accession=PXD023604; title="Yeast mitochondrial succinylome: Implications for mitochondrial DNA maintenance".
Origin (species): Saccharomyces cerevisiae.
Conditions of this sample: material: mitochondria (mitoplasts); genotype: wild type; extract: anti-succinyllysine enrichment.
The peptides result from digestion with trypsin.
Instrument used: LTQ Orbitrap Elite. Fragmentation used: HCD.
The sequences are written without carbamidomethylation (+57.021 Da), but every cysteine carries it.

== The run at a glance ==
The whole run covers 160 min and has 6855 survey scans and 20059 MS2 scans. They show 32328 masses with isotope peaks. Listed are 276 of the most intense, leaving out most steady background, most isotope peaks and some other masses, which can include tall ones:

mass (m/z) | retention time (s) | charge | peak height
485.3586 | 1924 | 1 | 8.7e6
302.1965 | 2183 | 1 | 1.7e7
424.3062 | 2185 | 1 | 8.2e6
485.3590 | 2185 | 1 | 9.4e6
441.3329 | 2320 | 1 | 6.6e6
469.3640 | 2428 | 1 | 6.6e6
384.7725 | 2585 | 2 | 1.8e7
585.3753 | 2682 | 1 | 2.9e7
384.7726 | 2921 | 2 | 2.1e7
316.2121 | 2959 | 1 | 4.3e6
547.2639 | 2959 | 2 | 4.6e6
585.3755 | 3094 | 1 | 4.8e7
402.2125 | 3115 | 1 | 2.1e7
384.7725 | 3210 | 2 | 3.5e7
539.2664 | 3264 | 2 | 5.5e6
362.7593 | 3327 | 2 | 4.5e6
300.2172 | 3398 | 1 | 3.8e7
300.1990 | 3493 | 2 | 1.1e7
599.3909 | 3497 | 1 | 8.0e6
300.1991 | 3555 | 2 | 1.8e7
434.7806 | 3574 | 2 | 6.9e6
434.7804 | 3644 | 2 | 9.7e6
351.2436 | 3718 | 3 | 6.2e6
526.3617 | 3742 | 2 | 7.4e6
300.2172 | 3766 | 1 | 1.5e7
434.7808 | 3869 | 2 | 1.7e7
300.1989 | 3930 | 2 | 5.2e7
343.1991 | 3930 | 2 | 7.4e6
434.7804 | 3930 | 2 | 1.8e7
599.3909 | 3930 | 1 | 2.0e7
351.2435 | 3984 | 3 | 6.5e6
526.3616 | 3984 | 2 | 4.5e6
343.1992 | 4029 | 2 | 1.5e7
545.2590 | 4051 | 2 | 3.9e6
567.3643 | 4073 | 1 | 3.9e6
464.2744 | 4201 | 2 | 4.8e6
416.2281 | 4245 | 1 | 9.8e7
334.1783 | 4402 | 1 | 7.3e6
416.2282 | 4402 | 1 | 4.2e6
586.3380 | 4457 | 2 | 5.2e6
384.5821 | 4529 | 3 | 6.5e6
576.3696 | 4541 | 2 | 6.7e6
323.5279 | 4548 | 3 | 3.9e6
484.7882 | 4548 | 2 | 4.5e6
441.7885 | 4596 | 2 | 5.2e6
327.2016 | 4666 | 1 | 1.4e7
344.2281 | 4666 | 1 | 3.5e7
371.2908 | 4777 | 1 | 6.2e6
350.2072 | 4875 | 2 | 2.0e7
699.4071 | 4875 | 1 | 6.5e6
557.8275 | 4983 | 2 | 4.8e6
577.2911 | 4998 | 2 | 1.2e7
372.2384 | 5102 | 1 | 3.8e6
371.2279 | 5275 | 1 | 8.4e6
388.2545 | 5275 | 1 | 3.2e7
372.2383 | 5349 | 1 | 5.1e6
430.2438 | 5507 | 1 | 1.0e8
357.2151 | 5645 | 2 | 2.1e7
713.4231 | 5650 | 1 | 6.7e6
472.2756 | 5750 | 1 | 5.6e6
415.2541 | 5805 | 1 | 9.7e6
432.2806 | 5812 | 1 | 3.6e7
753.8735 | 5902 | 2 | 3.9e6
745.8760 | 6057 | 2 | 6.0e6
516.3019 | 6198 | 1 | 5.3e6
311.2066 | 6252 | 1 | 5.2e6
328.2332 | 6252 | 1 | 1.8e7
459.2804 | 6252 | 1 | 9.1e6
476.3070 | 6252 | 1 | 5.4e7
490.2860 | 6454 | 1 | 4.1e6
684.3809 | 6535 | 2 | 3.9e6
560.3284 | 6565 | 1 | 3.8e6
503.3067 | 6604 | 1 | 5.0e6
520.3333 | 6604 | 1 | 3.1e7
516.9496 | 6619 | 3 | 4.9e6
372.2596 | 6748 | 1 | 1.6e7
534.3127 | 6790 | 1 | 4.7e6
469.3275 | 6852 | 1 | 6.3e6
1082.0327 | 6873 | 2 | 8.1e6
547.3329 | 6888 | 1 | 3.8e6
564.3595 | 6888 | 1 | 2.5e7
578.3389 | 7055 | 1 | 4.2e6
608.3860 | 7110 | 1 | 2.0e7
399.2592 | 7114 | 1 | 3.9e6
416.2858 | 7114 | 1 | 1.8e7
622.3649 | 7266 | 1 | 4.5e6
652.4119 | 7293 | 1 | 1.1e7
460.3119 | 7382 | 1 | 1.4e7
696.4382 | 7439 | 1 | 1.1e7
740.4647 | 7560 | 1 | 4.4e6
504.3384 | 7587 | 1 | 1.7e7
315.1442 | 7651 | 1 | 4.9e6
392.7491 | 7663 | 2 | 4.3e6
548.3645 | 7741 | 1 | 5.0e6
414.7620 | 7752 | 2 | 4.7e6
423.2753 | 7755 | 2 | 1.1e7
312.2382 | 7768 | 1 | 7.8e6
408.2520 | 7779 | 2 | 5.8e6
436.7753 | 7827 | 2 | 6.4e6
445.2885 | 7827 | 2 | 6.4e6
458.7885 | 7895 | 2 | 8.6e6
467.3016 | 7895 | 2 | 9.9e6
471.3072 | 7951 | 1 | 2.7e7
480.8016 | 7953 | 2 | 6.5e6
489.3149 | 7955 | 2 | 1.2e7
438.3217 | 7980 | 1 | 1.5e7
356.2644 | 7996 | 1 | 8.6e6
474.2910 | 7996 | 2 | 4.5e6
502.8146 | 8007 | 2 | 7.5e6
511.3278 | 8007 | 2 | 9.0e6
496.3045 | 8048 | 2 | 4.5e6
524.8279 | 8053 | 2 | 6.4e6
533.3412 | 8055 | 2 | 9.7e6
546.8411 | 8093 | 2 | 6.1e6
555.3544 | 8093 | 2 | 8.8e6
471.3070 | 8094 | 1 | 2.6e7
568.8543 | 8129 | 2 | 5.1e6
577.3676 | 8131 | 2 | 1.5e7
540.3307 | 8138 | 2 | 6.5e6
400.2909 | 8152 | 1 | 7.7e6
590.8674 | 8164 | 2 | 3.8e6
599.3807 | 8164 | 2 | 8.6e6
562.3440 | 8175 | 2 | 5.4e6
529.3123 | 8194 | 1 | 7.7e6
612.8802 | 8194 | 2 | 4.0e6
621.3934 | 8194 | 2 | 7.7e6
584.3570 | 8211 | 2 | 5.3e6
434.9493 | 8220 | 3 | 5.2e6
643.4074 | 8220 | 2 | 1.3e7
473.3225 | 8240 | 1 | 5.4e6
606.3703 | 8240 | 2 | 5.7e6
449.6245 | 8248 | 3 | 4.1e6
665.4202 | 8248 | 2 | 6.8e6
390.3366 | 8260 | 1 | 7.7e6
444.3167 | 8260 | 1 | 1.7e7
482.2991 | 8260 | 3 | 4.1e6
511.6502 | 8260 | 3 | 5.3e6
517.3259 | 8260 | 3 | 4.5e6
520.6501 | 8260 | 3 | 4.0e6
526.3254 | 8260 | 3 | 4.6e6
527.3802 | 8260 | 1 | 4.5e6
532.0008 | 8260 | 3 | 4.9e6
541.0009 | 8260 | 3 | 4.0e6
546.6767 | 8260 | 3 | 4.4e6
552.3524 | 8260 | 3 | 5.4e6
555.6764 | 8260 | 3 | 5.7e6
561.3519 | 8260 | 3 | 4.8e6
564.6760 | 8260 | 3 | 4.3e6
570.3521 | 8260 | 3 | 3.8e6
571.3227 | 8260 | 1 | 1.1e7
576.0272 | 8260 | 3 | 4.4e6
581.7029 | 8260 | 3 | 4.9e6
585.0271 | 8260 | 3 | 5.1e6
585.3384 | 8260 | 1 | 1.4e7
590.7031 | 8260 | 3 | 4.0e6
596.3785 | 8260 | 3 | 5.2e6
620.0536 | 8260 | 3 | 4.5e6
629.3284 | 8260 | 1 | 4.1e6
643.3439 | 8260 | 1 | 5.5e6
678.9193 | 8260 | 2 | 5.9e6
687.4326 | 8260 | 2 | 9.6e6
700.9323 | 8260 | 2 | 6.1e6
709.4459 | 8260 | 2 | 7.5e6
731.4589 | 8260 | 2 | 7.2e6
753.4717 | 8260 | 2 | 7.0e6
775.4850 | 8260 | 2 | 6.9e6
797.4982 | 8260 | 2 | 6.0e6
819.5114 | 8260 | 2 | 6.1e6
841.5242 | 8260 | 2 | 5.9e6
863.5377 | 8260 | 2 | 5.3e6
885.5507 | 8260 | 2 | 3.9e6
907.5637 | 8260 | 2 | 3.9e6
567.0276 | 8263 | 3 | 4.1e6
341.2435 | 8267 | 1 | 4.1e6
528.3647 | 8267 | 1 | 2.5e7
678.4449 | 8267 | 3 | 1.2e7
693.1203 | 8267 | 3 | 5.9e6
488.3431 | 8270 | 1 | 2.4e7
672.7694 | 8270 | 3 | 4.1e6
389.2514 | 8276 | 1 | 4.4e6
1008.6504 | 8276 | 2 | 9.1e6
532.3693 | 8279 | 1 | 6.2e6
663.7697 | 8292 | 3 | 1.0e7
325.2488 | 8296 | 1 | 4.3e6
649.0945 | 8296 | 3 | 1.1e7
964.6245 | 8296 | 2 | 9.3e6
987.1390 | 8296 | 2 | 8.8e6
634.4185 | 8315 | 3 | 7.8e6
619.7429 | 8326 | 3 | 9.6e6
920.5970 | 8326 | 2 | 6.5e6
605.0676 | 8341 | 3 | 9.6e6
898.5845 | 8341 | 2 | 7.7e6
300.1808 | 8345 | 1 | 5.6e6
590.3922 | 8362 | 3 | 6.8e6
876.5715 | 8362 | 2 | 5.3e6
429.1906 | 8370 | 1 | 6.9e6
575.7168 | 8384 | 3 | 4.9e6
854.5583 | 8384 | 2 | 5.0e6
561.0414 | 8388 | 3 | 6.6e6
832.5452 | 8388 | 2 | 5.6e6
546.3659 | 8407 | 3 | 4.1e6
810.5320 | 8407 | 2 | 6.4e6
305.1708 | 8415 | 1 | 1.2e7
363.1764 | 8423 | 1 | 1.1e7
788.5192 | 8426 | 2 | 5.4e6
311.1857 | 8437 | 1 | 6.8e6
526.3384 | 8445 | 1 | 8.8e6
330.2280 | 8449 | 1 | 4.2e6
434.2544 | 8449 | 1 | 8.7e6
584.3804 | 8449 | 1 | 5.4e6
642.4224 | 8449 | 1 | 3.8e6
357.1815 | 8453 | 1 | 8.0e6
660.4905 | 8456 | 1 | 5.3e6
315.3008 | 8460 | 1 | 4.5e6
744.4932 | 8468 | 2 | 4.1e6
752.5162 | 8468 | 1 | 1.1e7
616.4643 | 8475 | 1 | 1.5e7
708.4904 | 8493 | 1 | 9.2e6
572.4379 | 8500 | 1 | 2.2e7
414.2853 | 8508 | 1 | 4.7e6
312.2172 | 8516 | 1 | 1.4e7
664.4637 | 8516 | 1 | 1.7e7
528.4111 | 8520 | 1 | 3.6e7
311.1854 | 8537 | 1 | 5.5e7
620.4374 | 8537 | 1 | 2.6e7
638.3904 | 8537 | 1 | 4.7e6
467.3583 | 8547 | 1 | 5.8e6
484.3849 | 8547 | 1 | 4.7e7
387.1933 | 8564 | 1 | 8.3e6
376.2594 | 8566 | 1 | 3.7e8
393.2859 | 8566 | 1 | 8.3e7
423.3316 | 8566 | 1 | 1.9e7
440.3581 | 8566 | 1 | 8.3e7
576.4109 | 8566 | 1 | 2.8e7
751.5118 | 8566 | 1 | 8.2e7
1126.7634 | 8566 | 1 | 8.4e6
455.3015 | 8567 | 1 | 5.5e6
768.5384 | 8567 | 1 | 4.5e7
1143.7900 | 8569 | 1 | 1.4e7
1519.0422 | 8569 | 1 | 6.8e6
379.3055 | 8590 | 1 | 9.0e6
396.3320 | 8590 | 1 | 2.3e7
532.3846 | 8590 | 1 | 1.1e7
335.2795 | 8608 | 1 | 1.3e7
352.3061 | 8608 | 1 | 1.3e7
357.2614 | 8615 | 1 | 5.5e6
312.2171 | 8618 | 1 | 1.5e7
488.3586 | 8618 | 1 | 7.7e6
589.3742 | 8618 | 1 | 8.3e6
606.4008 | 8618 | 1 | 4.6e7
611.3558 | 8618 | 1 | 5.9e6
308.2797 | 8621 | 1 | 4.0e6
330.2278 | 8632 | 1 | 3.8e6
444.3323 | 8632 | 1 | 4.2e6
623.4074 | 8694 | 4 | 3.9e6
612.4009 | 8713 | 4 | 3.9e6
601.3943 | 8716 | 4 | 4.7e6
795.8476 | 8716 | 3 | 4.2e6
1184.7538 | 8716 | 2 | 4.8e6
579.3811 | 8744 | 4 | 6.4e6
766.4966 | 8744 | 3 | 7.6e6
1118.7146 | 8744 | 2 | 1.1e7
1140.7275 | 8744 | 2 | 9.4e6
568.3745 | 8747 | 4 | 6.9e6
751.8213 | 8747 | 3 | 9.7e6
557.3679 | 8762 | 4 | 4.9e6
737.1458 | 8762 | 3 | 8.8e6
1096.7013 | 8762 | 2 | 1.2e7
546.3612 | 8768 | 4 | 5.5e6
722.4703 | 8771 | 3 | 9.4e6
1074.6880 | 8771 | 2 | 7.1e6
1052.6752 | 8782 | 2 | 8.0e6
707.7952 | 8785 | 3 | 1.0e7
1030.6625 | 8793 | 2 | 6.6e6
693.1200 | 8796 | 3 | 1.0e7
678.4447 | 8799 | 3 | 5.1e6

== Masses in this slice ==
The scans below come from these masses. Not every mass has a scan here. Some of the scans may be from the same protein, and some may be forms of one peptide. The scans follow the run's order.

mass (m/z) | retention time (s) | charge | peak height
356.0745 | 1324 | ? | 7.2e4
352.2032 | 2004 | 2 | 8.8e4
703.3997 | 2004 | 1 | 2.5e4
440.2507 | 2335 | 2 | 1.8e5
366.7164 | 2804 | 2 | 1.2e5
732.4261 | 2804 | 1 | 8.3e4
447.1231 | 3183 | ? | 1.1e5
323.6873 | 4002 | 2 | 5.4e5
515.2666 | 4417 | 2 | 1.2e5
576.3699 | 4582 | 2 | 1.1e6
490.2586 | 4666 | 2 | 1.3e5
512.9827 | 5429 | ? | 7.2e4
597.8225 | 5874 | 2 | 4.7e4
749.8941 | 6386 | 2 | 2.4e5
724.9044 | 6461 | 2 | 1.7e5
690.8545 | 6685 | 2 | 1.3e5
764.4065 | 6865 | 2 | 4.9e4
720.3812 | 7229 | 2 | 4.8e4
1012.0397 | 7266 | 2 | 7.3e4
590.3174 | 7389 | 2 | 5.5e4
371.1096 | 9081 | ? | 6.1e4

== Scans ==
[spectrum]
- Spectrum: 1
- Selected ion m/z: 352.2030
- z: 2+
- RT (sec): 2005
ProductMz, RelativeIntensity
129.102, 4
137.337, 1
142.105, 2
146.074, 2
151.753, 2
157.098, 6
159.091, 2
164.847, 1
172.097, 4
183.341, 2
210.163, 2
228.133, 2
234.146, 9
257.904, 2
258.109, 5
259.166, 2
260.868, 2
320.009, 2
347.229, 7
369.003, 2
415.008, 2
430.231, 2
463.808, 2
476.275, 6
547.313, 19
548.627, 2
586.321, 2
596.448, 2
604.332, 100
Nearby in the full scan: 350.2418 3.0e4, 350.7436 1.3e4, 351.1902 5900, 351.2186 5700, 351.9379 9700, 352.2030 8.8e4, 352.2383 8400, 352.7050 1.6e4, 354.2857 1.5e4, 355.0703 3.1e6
Peptide call: VGAEISK, 0.99
Protein: ATP synthase subunit g, mitochondrial (ATP20, Q12233)
Peak identities:
mz,ion
234.146,y2
347.229,y3
476.275,y4
547.313,y5
604.332,y6
157.098,b2
228.133,b3
586.321,y6-H2O
129.102,a2
258.109,internal GAE

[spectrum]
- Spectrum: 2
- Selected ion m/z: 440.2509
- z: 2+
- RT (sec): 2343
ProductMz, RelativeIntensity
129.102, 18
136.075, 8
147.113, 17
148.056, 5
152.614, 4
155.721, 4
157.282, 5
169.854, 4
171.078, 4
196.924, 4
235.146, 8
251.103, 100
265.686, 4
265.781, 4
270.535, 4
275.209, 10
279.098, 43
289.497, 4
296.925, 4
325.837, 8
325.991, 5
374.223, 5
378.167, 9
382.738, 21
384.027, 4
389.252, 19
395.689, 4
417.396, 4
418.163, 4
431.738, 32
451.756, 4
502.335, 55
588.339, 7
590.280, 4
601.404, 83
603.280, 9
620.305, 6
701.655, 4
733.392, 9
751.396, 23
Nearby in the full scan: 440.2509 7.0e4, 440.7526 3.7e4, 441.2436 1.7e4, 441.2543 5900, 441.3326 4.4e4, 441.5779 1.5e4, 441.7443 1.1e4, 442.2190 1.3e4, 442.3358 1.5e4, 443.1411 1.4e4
Peptide call: DYVLNKK, 0.99
Protein: Fructose-bisphosphate aldolase (FBA1, P14540)
Peak identities:
mz,ion
147.113,y1
275.209,y2
389.252,y3
502.335,y4
601.404,y5
382.738,y6 2+
279.098,b2
378.167,b3
733.392,b6
129.102,y1-H2O
374.223,y6-NH3 2+
251.103,a2
431.738,p-NH3 2+
136.075,Imm-Y

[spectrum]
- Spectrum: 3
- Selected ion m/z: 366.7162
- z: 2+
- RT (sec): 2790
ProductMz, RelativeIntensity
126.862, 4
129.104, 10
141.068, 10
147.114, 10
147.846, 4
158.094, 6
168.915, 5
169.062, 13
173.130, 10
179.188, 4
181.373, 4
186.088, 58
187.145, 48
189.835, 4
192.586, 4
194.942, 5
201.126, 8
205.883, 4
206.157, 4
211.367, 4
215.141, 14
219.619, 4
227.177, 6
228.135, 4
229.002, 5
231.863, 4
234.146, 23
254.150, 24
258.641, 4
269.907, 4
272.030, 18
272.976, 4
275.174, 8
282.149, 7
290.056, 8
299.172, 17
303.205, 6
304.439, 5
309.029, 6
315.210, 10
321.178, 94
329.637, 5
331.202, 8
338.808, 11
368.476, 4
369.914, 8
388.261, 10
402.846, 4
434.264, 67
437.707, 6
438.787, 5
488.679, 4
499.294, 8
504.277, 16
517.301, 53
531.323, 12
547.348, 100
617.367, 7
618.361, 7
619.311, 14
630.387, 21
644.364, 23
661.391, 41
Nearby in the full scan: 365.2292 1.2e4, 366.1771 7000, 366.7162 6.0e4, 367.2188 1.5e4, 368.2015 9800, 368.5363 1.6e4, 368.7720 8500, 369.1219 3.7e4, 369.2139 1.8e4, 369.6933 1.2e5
Peptide call: ANLLSSK, 0.99
Protein: ATP synthase subunit g, mitochondrial (ATP20, Q12233)
Peak identities:
mz,ion
147.114,y1
234.146,y2
321.178,y3
434.264,y4
547.348,y5
661.391,y6
331.202,y6 2+
186.088,b2
299.172,b3
499.294,b5
129.104,y1-H2O
644.364,y6-NH3
169.062,b2-NH3
282.149,b3-NH3
158.094,a2
173.130,internal LS-CO
201.126,internal LS
227.177,internal LL
228.135,internal NL

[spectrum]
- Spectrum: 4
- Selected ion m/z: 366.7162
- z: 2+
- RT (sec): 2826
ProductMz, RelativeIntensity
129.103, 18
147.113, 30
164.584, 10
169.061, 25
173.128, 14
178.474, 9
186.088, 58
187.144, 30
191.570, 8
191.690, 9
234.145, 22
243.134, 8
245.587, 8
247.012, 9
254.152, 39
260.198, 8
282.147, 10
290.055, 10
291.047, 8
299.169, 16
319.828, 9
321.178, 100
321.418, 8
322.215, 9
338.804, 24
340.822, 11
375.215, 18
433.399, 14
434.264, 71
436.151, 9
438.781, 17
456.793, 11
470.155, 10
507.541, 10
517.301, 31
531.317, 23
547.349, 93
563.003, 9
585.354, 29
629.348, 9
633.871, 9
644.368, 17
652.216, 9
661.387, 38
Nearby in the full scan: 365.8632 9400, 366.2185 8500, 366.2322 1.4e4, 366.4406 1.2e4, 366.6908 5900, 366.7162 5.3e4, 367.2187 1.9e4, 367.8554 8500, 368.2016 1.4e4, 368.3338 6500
The same precursor as scan 3. Recurring here: that scan's b2, b3, y1, y2, y3, y4, y5 and y6.
Peptide call: ANLLSSK, 0.99
Protein: ATP synthase subunit g, mitochondrial (ATP20, Q12233)
Peak identities:
mz,ion
147.113,y1
234.145,y2
321.178,y3
434.264,y4
547.349,y5
661.387,y6
186.088,b2
299.169,b3
129.103,y1-H2O
644.368,y6-NH3
169.061,b2-NH3
282.147,b3-NH3

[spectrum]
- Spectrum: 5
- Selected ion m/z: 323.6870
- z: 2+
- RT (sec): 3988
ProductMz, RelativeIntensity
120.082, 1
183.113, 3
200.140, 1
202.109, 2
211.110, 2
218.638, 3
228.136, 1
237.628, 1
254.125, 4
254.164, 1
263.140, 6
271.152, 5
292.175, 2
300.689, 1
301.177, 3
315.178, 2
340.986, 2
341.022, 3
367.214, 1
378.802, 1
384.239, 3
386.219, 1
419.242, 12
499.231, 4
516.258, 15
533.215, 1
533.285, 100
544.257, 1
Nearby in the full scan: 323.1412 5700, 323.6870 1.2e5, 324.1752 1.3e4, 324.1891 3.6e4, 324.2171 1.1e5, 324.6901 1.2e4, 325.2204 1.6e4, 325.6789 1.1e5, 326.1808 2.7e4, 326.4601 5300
Peptide call: no peptide assigned

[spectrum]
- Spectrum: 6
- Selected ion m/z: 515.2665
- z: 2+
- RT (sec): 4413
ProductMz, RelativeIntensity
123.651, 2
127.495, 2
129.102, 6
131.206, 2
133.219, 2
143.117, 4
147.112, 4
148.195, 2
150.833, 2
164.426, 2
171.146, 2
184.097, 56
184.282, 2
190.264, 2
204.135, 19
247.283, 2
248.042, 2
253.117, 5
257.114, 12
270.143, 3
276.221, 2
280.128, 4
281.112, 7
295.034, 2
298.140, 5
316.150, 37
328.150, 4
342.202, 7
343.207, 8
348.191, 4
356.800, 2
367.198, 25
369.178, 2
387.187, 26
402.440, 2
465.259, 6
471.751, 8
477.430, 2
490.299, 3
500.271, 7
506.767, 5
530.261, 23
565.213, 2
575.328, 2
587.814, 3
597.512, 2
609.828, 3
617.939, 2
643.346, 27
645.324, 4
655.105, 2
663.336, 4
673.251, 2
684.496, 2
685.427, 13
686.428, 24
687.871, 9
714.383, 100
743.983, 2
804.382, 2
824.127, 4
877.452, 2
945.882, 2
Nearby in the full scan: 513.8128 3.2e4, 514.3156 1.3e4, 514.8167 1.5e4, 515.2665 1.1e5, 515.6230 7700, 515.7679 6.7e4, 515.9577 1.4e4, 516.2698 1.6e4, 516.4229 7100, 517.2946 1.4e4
Peptide call: SK(succ)ALYYGK, 0.90
Protein: ATP synthase subunit g, mitochondrial (ATP20, Q12233)
Peak identities:
mz,ion
147.112,y1
204.135,y2
367.198,y3
530.261,y4
643.346,y5
714.383,y6
471.751,y7 2+
316.150,b2
387.187,b3
500.271,b4
663.336,b5
129.102,y1-H2O
298.140,b2-H2O
369.178,b3-H2O
645.324,b5-H2O
348.191,internal ALY

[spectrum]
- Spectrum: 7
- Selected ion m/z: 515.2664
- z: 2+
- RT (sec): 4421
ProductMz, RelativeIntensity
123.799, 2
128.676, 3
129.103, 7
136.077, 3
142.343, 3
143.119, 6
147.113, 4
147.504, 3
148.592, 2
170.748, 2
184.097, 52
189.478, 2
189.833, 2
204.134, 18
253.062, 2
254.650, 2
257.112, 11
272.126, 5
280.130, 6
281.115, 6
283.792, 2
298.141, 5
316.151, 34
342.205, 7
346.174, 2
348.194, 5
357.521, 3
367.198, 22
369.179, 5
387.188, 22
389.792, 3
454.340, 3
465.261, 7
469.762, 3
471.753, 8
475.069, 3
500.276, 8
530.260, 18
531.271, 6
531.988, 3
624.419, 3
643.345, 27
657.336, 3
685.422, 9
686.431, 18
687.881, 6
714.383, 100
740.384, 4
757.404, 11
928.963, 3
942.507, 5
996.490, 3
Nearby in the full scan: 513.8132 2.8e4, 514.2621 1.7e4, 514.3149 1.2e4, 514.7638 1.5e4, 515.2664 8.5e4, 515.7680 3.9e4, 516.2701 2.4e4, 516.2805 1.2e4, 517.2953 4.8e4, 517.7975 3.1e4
Same precursor as scan 6 and at about the same time. Shared peaks include scan 6's b4, y1, y2, y3, y4, y5, y6 and y7 2+.
Peptide call: SK(succ)ALYYGK, 0.90
Protein: ATP synthase subunit g, mitochondrial (ATP20, Q12233)
Peak identities:
mz,ion
147.113,y1
204.134,y2
367.198,y3
530.260,y4
643.345,y5
714.383,y6
471.753,y7 2+
316.151,b2
387.188,b3
500.276,b4
129.103,y1-H2O
298.141,b2-H2O
369.179,b3-H2O
348.194,internal ALY
136.077,Imm-Y

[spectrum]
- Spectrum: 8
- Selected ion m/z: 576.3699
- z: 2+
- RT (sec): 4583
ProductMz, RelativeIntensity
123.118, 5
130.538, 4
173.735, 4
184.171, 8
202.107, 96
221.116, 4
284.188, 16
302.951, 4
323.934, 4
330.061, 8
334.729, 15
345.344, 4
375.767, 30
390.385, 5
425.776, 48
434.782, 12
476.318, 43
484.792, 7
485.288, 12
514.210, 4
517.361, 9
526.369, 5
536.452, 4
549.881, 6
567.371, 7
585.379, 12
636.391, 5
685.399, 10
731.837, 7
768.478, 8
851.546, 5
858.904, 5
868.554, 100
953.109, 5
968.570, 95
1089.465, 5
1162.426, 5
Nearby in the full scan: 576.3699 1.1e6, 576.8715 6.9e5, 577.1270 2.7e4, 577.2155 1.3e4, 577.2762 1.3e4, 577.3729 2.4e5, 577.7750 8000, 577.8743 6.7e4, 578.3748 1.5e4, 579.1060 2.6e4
Peptide call: no peptide assigned

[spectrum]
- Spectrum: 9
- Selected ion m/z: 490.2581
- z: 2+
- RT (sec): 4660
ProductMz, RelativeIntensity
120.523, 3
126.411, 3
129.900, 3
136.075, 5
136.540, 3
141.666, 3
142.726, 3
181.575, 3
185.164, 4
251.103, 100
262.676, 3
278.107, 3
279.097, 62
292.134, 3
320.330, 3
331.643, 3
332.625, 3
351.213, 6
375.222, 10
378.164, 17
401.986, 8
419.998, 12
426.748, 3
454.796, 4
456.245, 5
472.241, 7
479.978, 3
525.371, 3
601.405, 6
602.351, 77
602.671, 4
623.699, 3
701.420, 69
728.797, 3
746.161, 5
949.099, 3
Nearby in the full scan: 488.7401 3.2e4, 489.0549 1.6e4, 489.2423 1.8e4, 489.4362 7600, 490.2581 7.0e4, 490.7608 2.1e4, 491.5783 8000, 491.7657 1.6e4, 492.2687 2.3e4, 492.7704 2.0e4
Peptide call: not identified

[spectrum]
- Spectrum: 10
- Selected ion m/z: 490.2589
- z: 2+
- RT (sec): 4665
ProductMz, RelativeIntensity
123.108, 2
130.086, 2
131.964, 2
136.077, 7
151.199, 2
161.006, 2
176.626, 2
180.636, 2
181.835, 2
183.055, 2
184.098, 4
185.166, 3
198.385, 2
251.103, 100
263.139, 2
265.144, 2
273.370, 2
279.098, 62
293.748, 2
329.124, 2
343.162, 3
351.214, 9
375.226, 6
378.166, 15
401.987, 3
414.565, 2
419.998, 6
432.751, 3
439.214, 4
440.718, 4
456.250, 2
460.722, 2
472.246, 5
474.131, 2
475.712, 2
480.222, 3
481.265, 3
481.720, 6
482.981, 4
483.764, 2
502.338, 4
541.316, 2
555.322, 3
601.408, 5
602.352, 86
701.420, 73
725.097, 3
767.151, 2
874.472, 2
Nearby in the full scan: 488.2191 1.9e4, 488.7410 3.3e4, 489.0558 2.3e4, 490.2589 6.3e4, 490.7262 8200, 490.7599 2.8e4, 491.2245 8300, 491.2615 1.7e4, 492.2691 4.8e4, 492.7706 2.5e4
Peptide call: DYVLNK(succ)K, 0.25; else DYVLNKK(succ), 0.20
Protein: Fructose-bisphosphate aldolase (FBA1, P14540), if the peptide is right
Peak identities under the best match:
mz,ion
375.226,y2
602.352,y4
701.420,y5
351.214,y5 2+
279.098,b2
378.166,b3
130.086,y1-NH3
472.246,y3-NH3
251.103,a2
263.139,internal YV
343.162,internal NK(succ)
136.077,Imm-Y

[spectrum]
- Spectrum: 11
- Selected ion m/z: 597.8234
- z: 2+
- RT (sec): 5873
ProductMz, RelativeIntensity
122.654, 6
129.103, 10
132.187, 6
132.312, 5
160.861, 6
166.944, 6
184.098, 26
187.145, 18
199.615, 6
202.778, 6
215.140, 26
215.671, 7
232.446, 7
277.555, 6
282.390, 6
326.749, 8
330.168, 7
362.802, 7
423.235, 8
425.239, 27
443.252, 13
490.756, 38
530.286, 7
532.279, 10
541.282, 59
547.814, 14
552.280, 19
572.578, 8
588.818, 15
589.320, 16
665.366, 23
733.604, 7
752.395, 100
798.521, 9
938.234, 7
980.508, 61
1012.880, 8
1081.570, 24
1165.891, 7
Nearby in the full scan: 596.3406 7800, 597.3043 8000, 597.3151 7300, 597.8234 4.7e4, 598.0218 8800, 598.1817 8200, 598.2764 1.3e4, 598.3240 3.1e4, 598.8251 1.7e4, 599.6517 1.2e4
Peptide call: ITK(succ)SLETFR, 0.99
Protein: Fructose-bisphosphate aldolase (FBA1, P14540)
Peak identities:
mz,ion
423.235,y3
552.280,y4
665.366,y5
752.395,y6
980.508,y7
490.756,y7 2+
541.282,y8 2+
215.140,b2
443.252,b3
530.286,b4
532.279,y8-H2O 2+
425.239,b3-H2O
187.145,a2
588.818,p-H2O 2+
330.168,internal TK(succ)
589.320,p-H2O 2+ 13C

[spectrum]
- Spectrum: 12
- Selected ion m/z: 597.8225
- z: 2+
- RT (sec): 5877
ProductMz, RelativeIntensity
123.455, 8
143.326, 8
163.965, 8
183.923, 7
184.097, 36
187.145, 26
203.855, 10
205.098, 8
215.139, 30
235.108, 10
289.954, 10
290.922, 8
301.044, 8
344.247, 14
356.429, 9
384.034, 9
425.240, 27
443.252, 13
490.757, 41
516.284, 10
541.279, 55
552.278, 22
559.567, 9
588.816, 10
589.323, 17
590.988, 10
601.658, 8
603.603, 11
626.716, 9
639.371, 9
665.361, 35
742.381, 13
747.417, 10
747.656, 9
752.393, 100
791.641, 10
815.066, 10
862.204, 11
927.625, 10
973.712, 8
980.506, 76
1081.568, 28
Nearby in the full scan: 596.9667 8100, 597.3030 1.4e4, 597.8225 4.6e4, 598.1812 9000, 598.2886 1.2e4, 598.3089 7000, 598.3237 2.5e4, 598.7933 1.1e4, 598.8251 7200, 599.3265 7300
Same precursor as scan 11 and at about the same time. Recurring here: scan 11's b2, b3, y4, y5, y6, y7, y7 2+ and y8 2+.
Peptide call: ITK(succ)SLETFR, 0.99
Protein: Fructose-bisphosphate aldolase (FBA1, P14540)
Peak identities:
mz,ion
552.278,y4
665.361,y5
752.393,y6
980.506,y7
490.757,y7 2+
541.279,y8 2+
215.139,b2
443.252,b3
425.240,b3-H2O
187.145,a2
588.816,p-H2O 2+

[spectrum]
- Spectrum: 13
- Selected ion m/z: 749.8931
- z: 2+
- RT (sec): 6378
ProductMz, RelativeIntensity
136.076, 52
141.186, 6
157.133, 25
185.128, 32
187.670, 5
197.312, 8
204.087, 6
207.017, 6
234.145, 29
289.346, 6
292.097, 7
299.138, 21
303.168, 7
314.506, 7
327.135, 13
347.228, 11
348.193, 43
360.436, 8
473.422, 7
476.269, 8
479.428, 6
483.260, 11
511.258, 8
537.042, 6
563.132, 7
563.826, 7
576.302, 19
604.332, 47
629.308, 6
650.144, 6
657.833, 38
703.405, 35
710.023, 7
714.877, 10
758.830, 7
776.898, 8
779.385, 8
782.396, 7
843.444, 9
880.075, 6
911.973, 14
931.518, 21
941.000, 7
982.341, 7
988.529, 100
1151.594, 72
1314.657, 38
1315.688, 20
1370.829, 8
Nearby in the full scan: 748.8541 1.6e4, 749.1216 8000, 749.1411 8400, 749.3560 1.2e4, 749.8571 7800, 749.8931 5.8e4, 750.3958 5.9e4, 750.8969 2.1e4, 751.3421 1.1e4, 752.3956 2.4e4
Against scan 1, the neutral mass is about 795.38 Da heavier. Shared peaks include scan 1's y2, y3, y4 and y6.
Peptide call: ALYYGK(succ)VGAEISK, 0.99
Protein: ATP synthase subunit g, mitochondrial (ATP20, Q12233)
Peak identities:
mz,ion
234.145,y2
347.228,y3
476.269,y4
604.332,y6
703.405,y7
931.518,y8
988.529,y9
1151.594,y10
576.302,y10 2+
1314.657,y11
657.833,y11 2+
185.128,b2
348.193,b3
511.258,b4
157.133,a2
483.260,a4
299.138,internal YY-CO
327.135,internal YY
136.076,Imm-Y

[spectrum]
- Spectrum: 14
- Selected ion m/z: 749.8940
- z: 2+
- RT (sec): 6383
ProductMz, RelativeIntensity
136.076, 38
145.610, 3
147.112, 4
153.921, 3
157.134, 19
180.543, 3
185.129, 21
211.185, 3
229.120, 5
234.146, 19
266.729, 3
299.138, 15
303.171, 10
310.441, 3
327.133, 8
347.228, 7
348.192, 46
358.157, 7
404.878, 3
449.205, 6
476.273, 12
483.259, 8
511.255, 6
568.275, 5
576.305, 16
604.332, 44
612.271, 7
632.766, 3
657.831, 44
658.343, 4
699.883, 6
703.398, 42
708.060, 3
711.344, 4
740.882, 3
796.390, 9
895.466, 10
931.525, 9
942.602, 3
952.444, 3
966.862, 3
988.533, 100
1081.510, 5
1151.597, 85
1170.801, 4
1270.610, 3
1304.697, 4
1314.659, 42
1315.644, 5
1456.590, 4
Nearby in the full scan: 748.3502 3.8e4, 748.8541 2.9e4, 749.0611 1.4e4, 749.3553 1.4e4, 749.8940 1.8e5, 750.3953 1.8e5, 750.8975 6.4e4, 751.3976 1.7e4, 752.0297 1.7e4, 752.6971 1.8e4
Same precursor as scan 13 and at about the same time. Shared peaks include scan 13's y6, y7, y8, y9, y10, y10 2+, y11 and y11 2+.
Peptide call: ALYYGK(succ)VGAEISK, 0.99
Protein: ATP synthase subunit g, mitochondrial (ATP20, Q12233)
Peak identities:
mz,ion
147.112,y1
234.146,y2
347.228,y3
476.273,y4
604.332,y6
703.398,y7
931.525,y8
988.533,y9
1151.597,y10
576.305,y10 2+
1314.659,y11
657.831,y11 2+
185.129,b2
348.192,b3
511.255,b4
568.275,b5
796.390,b6
895.466,b7
157.134,a2
483.259,a4
740.882,p-H2O 2+
299.138,internal YY-CO
327.133,internal YY
449.205,internal YGK(succ)
612.271,internal YYGK(succ)
136.076,Imm-Y

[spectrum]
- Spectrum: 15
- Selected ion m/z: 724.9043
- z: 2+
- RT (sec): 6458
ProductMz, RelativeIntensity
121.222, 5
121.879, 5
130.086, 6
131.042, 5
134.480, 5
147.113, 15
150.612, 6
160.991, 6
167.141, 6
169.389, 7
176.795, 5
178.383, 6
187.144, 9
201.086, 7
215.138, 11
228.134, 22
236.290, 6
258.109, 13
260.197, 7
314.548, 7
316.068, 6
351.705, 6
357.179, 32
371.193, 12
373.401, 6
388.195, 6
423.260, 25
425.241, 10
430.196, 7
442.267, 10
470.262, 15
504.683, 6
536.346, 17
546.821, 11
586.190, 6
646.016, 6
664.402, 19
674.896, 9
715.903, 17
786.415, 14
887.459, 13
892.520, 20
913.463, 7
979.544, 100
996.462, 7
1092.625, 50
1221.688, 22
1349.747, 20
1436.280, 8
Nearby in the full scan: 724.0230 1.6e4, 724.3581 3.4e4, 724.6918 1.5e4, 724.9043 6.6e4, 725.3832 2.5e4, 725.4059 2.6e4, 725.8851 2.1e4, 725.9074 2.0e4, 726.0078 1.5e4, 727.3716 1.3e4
Relative to scan 1, the neutral mass is about 745.40 Da heavier. Recurring here: that scan's b3. Moved by the same mass: that scan's y2 to 979.544 (y7 here), y3 to 1092.625 (y8 here), y4 to 1221.688 (y9 here), y6 to 1349.747 (y11 here).
Peptide call: VGAEISK(succ)QIYLK, 0.99
Protein: ATP synthase subunit g, mitochondrial (ATP20, Q12233)
Peak identities:
mz,ion
147.113,y1
260.197,y2
423.260,y3
536.346,y4
664.402,y5
892.520,y6
979.544,y7
1092.625,y8
546.821,y8 2+
1221.688,y9
1349.747,y11
228.134,b3
357.179,b4
470.262,b5
913.463,b8
130.086,y1-NH3
442.267,a5
715.903,p-H2O 2+
201.086,internal AE
258.109,internal GAE
371.193,internal GAEI

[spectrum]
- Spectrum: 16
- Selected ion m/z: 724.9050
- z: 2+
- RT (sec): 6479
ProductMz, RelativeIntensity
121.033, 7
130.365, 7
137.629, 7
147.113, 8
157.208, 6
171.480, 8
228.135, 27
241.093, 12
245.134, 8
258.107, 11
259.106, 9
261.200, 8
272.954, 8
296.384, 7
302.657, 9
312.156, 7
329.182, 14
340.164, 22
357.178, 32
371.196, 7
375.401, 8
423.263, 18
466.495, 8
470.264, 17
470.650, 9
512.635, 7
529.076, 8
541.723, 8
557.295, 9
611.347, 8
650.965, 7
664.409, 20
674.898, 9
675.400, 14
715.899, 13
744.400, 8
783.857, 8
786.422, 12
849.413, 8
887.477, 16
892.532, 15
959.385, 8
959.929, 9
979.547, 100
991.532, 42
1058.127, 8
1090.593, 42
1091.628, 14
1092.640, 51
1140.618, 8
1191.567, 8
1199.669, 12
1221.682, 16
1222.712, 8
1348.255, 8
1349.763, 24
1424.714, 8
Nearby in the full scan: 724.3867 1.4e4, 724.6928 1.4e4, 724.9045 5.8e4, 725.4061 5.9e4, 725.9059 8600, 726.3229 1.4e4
The same precursor as scan 15 and at about the same time. Shared peaks include that scan's y1, y3, y5, y6, y7, y8, y9 and y11.
Peptide call: VGAEISK(succ)QIYLK, 0.99
Protein: ATP synthase subunit g, mitochondrial (ATP20, Q12233)
Peak identities:
mz,ion
147.113,y1
423.263,y3
664.409,y5
892.532,y6
979.547,y7
1092.640,y8
1221.682,y9
611.347,y9 2+
1349.763,y11
228.135,b3
357.178,b4
470.264,b5
557.295,b6
329.182,a4
715.899,p-H2O 2+
371.196,internal GAEI

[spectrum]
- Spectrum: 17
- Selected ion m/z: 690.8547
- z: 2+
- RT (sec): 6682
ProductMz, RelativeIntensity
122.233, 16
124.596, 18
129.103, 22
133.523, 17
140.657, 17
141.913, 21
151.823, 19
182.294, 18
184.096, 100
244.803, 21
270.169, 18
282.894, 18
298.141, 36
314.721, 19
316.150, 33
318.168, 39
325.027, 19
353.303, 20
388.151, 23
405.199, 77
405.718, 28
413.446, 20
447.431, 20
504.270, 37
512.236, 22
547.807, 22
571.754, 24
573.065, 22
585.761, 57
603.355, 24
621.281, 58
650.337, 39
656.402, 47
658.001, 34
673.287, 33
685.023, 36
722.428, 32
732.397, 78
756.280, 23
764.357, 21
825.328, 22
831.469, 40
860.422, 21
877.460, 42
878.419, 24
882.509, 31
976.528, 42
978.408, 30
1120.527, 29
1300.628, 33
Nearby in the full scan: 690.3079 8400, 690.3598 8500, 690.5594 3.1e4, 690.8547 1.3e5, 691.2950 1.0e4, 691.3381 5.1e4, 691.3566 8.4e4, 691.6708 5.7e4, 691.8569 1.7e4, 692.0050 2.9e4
Peptide call: IQNYTSGLVSK(succ)A, 0.40
Protein: ATP synthase subunit g, mitochondrial (ATP20, Q12233), if the peptide is right
Peak identities:
mz,ion
318.168,y2
405.199,y3
504.270,y4
764.357,b7
877.460,b8
976.528,b9
860.422,b8-NH3

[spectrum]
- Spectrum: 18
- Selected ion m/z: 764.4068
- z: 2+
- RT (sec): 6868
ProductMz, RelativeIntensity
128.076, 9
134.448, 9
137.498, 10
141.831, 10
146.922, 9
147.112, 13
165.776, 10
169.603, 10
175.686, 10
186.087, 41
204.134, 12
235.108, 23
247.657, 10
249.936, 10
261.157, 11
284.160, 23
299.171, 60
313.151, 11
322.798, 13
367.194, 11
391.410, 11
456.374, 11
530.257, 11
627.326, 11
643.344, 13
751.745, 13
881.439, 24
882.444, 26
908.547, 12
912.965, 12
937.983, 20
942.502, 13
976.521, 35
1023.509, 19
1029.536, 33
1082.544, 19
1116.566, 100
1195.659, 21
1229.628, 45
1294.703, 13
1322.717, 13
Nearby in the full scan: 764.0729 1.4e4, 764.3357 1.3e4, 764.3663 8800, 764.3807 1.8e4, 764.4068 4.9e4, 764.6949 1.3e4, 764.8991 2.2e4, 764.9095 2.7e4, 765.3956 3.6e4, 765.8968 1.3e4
Relative to scan 6, this peptide measures about 498.28 Da heavier. Recurring here: that scan's y1, y2, y3, y4 and y5.
Peptide call: ANLLSSK(succ)ALYYGK, 0.99
Protein: ATP synthase subunit g, mitochondrial (ATP20, Q12233)
Peak identities:
mz,ion
147.112,y1
204.134,y2
367.194,y3
530.257,y4
643.344,y5
942.502,y7
1029.536,y8
1116.566,y9
1229.628,y10
186.087,b2
299.171,b3

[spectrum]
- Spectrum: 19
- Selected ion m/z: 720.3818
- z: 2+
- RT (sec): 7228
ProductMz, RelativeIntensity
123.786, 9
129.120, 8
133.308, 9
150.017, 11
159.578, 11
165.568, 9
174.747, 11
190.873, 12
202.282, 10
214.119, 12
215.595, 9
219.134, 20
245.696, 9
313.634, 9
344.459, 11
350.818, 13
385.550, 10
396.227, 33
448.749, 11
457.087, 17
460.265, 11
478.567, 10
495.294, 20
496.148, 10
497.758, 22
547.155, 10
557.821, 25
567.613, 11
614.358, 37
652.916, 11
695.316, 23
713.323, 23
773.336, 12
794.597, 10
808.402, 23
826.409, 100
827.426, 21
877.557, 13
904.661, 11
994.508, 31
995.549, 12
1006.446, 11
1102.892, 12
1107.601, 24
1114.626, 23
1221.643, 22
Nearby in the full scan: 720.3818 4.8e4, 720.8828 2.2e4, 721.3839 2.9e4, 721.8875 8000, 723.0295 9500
Peptide call: EHK(succ)FAIPAINVT, 0.40
Protein: Fructose-bisphosphate aldolase (FBA1, P14540), if the peptide is right
Peak identities:
mz,ion
219.134,y2
614.358,y6
713.323,b5
826.409,b6
994.508,b8
497.758,b8 2+
1107.601,b9
1221.643,b10
695.316,b5-H2O
808.402,b6-H2O
214.119,internal NV
396.227,internal PAIN
495.294,internal PAINV

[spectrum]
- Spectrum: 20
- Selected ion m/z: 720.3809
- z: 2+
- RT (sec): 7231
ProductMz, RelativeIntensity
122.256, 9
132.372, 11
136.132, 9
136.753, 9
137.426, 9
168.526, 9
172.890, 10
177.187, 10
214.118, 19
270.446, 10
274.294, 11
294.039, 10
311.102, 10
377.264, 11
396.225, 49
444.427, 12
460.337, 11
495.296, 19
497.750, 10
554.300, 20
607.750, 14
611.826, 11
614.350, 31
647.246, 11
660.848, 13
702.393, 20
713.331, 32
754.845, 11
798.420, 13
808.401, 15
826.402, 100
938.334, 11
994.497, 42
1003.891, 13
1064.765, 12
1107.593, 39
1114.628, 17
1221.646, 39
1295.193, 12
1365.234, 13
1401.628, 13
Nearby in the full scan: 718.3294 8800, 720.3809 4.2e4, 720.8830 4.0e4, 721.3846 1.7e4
Peptide call: EHK(succ)FAIPAINVT, 0.90
Protein: Fructose-bisphosphate aldolase (FBA1, P14540)
Peak identities:
mz,ion
614.350,y6
713.331,b5
826.402,b6
994.497,b8
497.750,b8 2+
1107.593,b9
554.300,b9 2+
1221.646,b10
660.848,b11 2+
808.401,b6-H2O
214.118,internal NV
396.225,internal PAIN

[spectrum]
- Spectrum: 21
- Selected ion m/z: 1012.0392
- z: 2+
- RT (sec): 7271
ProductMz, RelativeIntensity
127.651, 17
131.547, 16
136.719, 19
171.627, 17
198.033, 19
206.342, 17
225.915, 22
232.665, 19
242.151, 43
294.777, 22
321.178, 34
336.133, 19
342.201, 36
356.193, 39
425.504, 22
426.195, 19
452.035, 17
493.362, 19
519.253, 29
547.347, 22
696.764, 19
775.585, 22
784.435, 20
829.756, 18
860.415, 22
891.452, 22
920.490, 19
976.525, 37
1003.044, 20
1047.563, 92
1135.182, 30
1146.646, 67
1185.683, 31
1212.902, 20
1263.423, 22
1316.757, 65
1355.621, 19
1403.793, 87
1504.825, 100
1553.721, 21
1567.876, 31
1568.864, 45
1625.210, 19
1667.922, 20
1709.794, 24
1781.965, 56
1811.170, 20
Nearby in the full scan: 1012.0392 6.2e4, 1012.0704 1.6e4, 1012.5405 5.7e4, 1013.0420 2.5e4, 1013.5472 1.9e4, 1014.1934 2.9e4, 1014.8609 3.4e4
Peptide call: IQNYTSGLVSK(succ)ANLLSSK, 0.99
Protein: ATP synthase subunit g, mitochondrial (ATP20, Q12233)
Peak identities:
mz,ion
321.178,y3
547.347,y5
1047.563,y9
1146.646,y10
1316.757,y12
1403.793,y13
1504.825,y14
891.452,y16 2+
242.151,b2
356.193,b3
519.253,b4
976.525,b9
860.415,b8-NH3
1003.044,p-H2O 2+

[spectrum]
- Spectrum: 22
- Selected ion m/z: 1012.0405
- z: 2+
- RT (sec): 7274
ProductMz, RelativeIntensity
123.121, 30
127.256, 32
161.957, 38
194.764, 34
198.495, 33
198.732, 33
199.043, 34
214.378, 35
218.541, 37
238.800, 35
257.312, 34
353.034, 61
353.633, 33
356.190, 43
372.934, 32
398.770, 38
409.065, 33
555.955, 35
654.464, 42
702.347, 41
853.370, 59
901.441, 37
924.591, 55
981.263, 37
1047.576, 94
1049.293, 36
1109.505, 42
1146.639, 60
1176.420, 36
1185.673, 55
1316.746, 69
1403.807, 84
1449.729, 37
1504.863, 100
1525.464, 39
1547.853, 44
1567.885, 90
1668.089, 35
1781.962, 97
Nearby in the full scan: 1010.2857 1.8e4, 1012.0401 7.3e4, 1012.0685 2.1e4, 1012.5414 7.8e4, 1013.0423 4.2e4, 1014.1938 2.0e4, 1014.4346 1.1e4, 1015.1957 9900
The same precursor as scan 21 and at about the same time. A modification may sit on another residue here, which would move the fragments between the two sites. Shared peaks include scan 21's b3, y9, y10 and y12.
Peptide call: IQNYTSGLVSKANLLSSK(succ), 0.80; else IQNYTSGLVSK(succ)ANLLSSK, 0.10
Protein: ATP synthase subunit g, mitochondrial (ATP20, Q12233)
Peak identities under the best match:
mz,ion
1047.576,y9
1146.639,y10
1316.746,y12
1781.962,y16
356.190,b3

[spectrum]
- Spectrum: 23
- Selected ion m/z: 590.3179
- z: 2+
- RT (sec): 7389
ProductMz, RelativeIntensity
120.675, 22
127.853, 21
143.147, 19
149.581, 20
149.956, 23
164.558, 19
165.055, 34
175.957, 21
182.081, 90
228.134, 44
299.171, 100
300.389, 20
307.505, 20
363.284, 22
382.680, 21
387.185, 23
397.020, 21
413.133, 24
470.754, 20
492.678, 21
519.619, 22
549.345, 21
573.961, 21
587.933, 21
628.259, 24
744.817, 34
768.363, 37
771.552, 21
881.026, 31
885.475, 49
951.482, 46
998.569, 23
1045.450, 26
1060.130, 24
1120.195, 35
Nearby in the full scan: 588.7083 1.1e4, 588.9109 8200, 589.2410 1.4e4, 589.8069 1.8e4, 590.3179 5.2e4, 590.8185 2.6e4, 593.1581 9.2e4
Peptide call: ANLLSSK(succ)ALY, 0.40
Protein: ATP synthase subunit g, mitochondrial (ATP20, Q12233), if the peptide is right
Peak identities:
mz,ion
182.081,y1
768.363,y6
299.171,b3
885.475,b8
998.569,b9
387.185,internal SK(succ)A

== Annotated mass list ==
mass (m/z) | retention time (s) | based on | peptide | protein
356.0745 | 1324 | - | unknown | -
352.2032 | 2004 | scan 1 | VGAEISK | ATP20
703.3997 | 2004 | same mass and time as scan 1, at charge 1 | VGAEISK | ATP20
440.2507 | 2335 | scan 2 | DYVLNKK | FBA1
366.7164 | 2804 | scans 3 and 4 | ANLLSSK | ATP20
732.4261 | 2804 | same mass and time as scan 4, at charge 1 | ANLLSSK | ATP20
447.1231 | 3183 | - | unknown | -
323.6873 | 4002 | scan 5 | unknown | -
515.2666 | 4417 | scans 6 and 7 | SK(succ)ALYYGK | ATP20
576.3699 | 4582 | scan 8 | unknown | -
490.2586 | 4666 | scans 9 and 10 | DYVLNK(succ)K (only a guess) | FBA1, if the peptide is right
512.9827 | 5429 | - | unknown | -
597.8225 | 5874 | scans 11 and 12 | ITK(succ)SLETFR | FBA1
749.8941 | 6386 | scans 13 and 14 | ALYYGK(succ)VGAEISK | ATP20
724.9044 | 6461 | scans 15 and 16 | VGAEISK(succ)QIYLK | ATP20
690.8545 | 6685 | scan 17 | IQNYTSGLVSK(succ)A (only a guess) | ATP20, if the peptide is right
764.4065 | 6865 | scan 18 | ANLLSSK(succ)ALYYGK | ATP20
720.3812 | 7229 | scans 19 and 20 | EHK(succ)FAIPAINVT | FBA1
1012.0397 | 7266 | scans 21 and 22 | IQNYTSGLVSK(succ)ANLLSSK | ATP20
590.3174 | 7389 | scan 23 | ANLLSSK(succ)ALY (only a guess) | ATP20, if the peptide is right
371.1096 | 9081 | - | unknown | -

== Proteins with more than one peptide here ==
- Scans 1, 3, 4, 6, 7, 13, 14, 15, 16, 18, 21 and 22: 7 peptides of ATP synthase subunit g, mitochondrial (ATP20, Q12233). These scans cover residues 5-40 of its 115 residues. Scans 17 and 23 may belong here too.
- Scans 2, 11, 12 and 20: 3 peptides of Fructose-bisphosphate aldolase (FBA1, P14540). These scans cover residues 28-39, 302-308 and 346-354 of its 359 residues. Scans 10 and 19 may belong here too.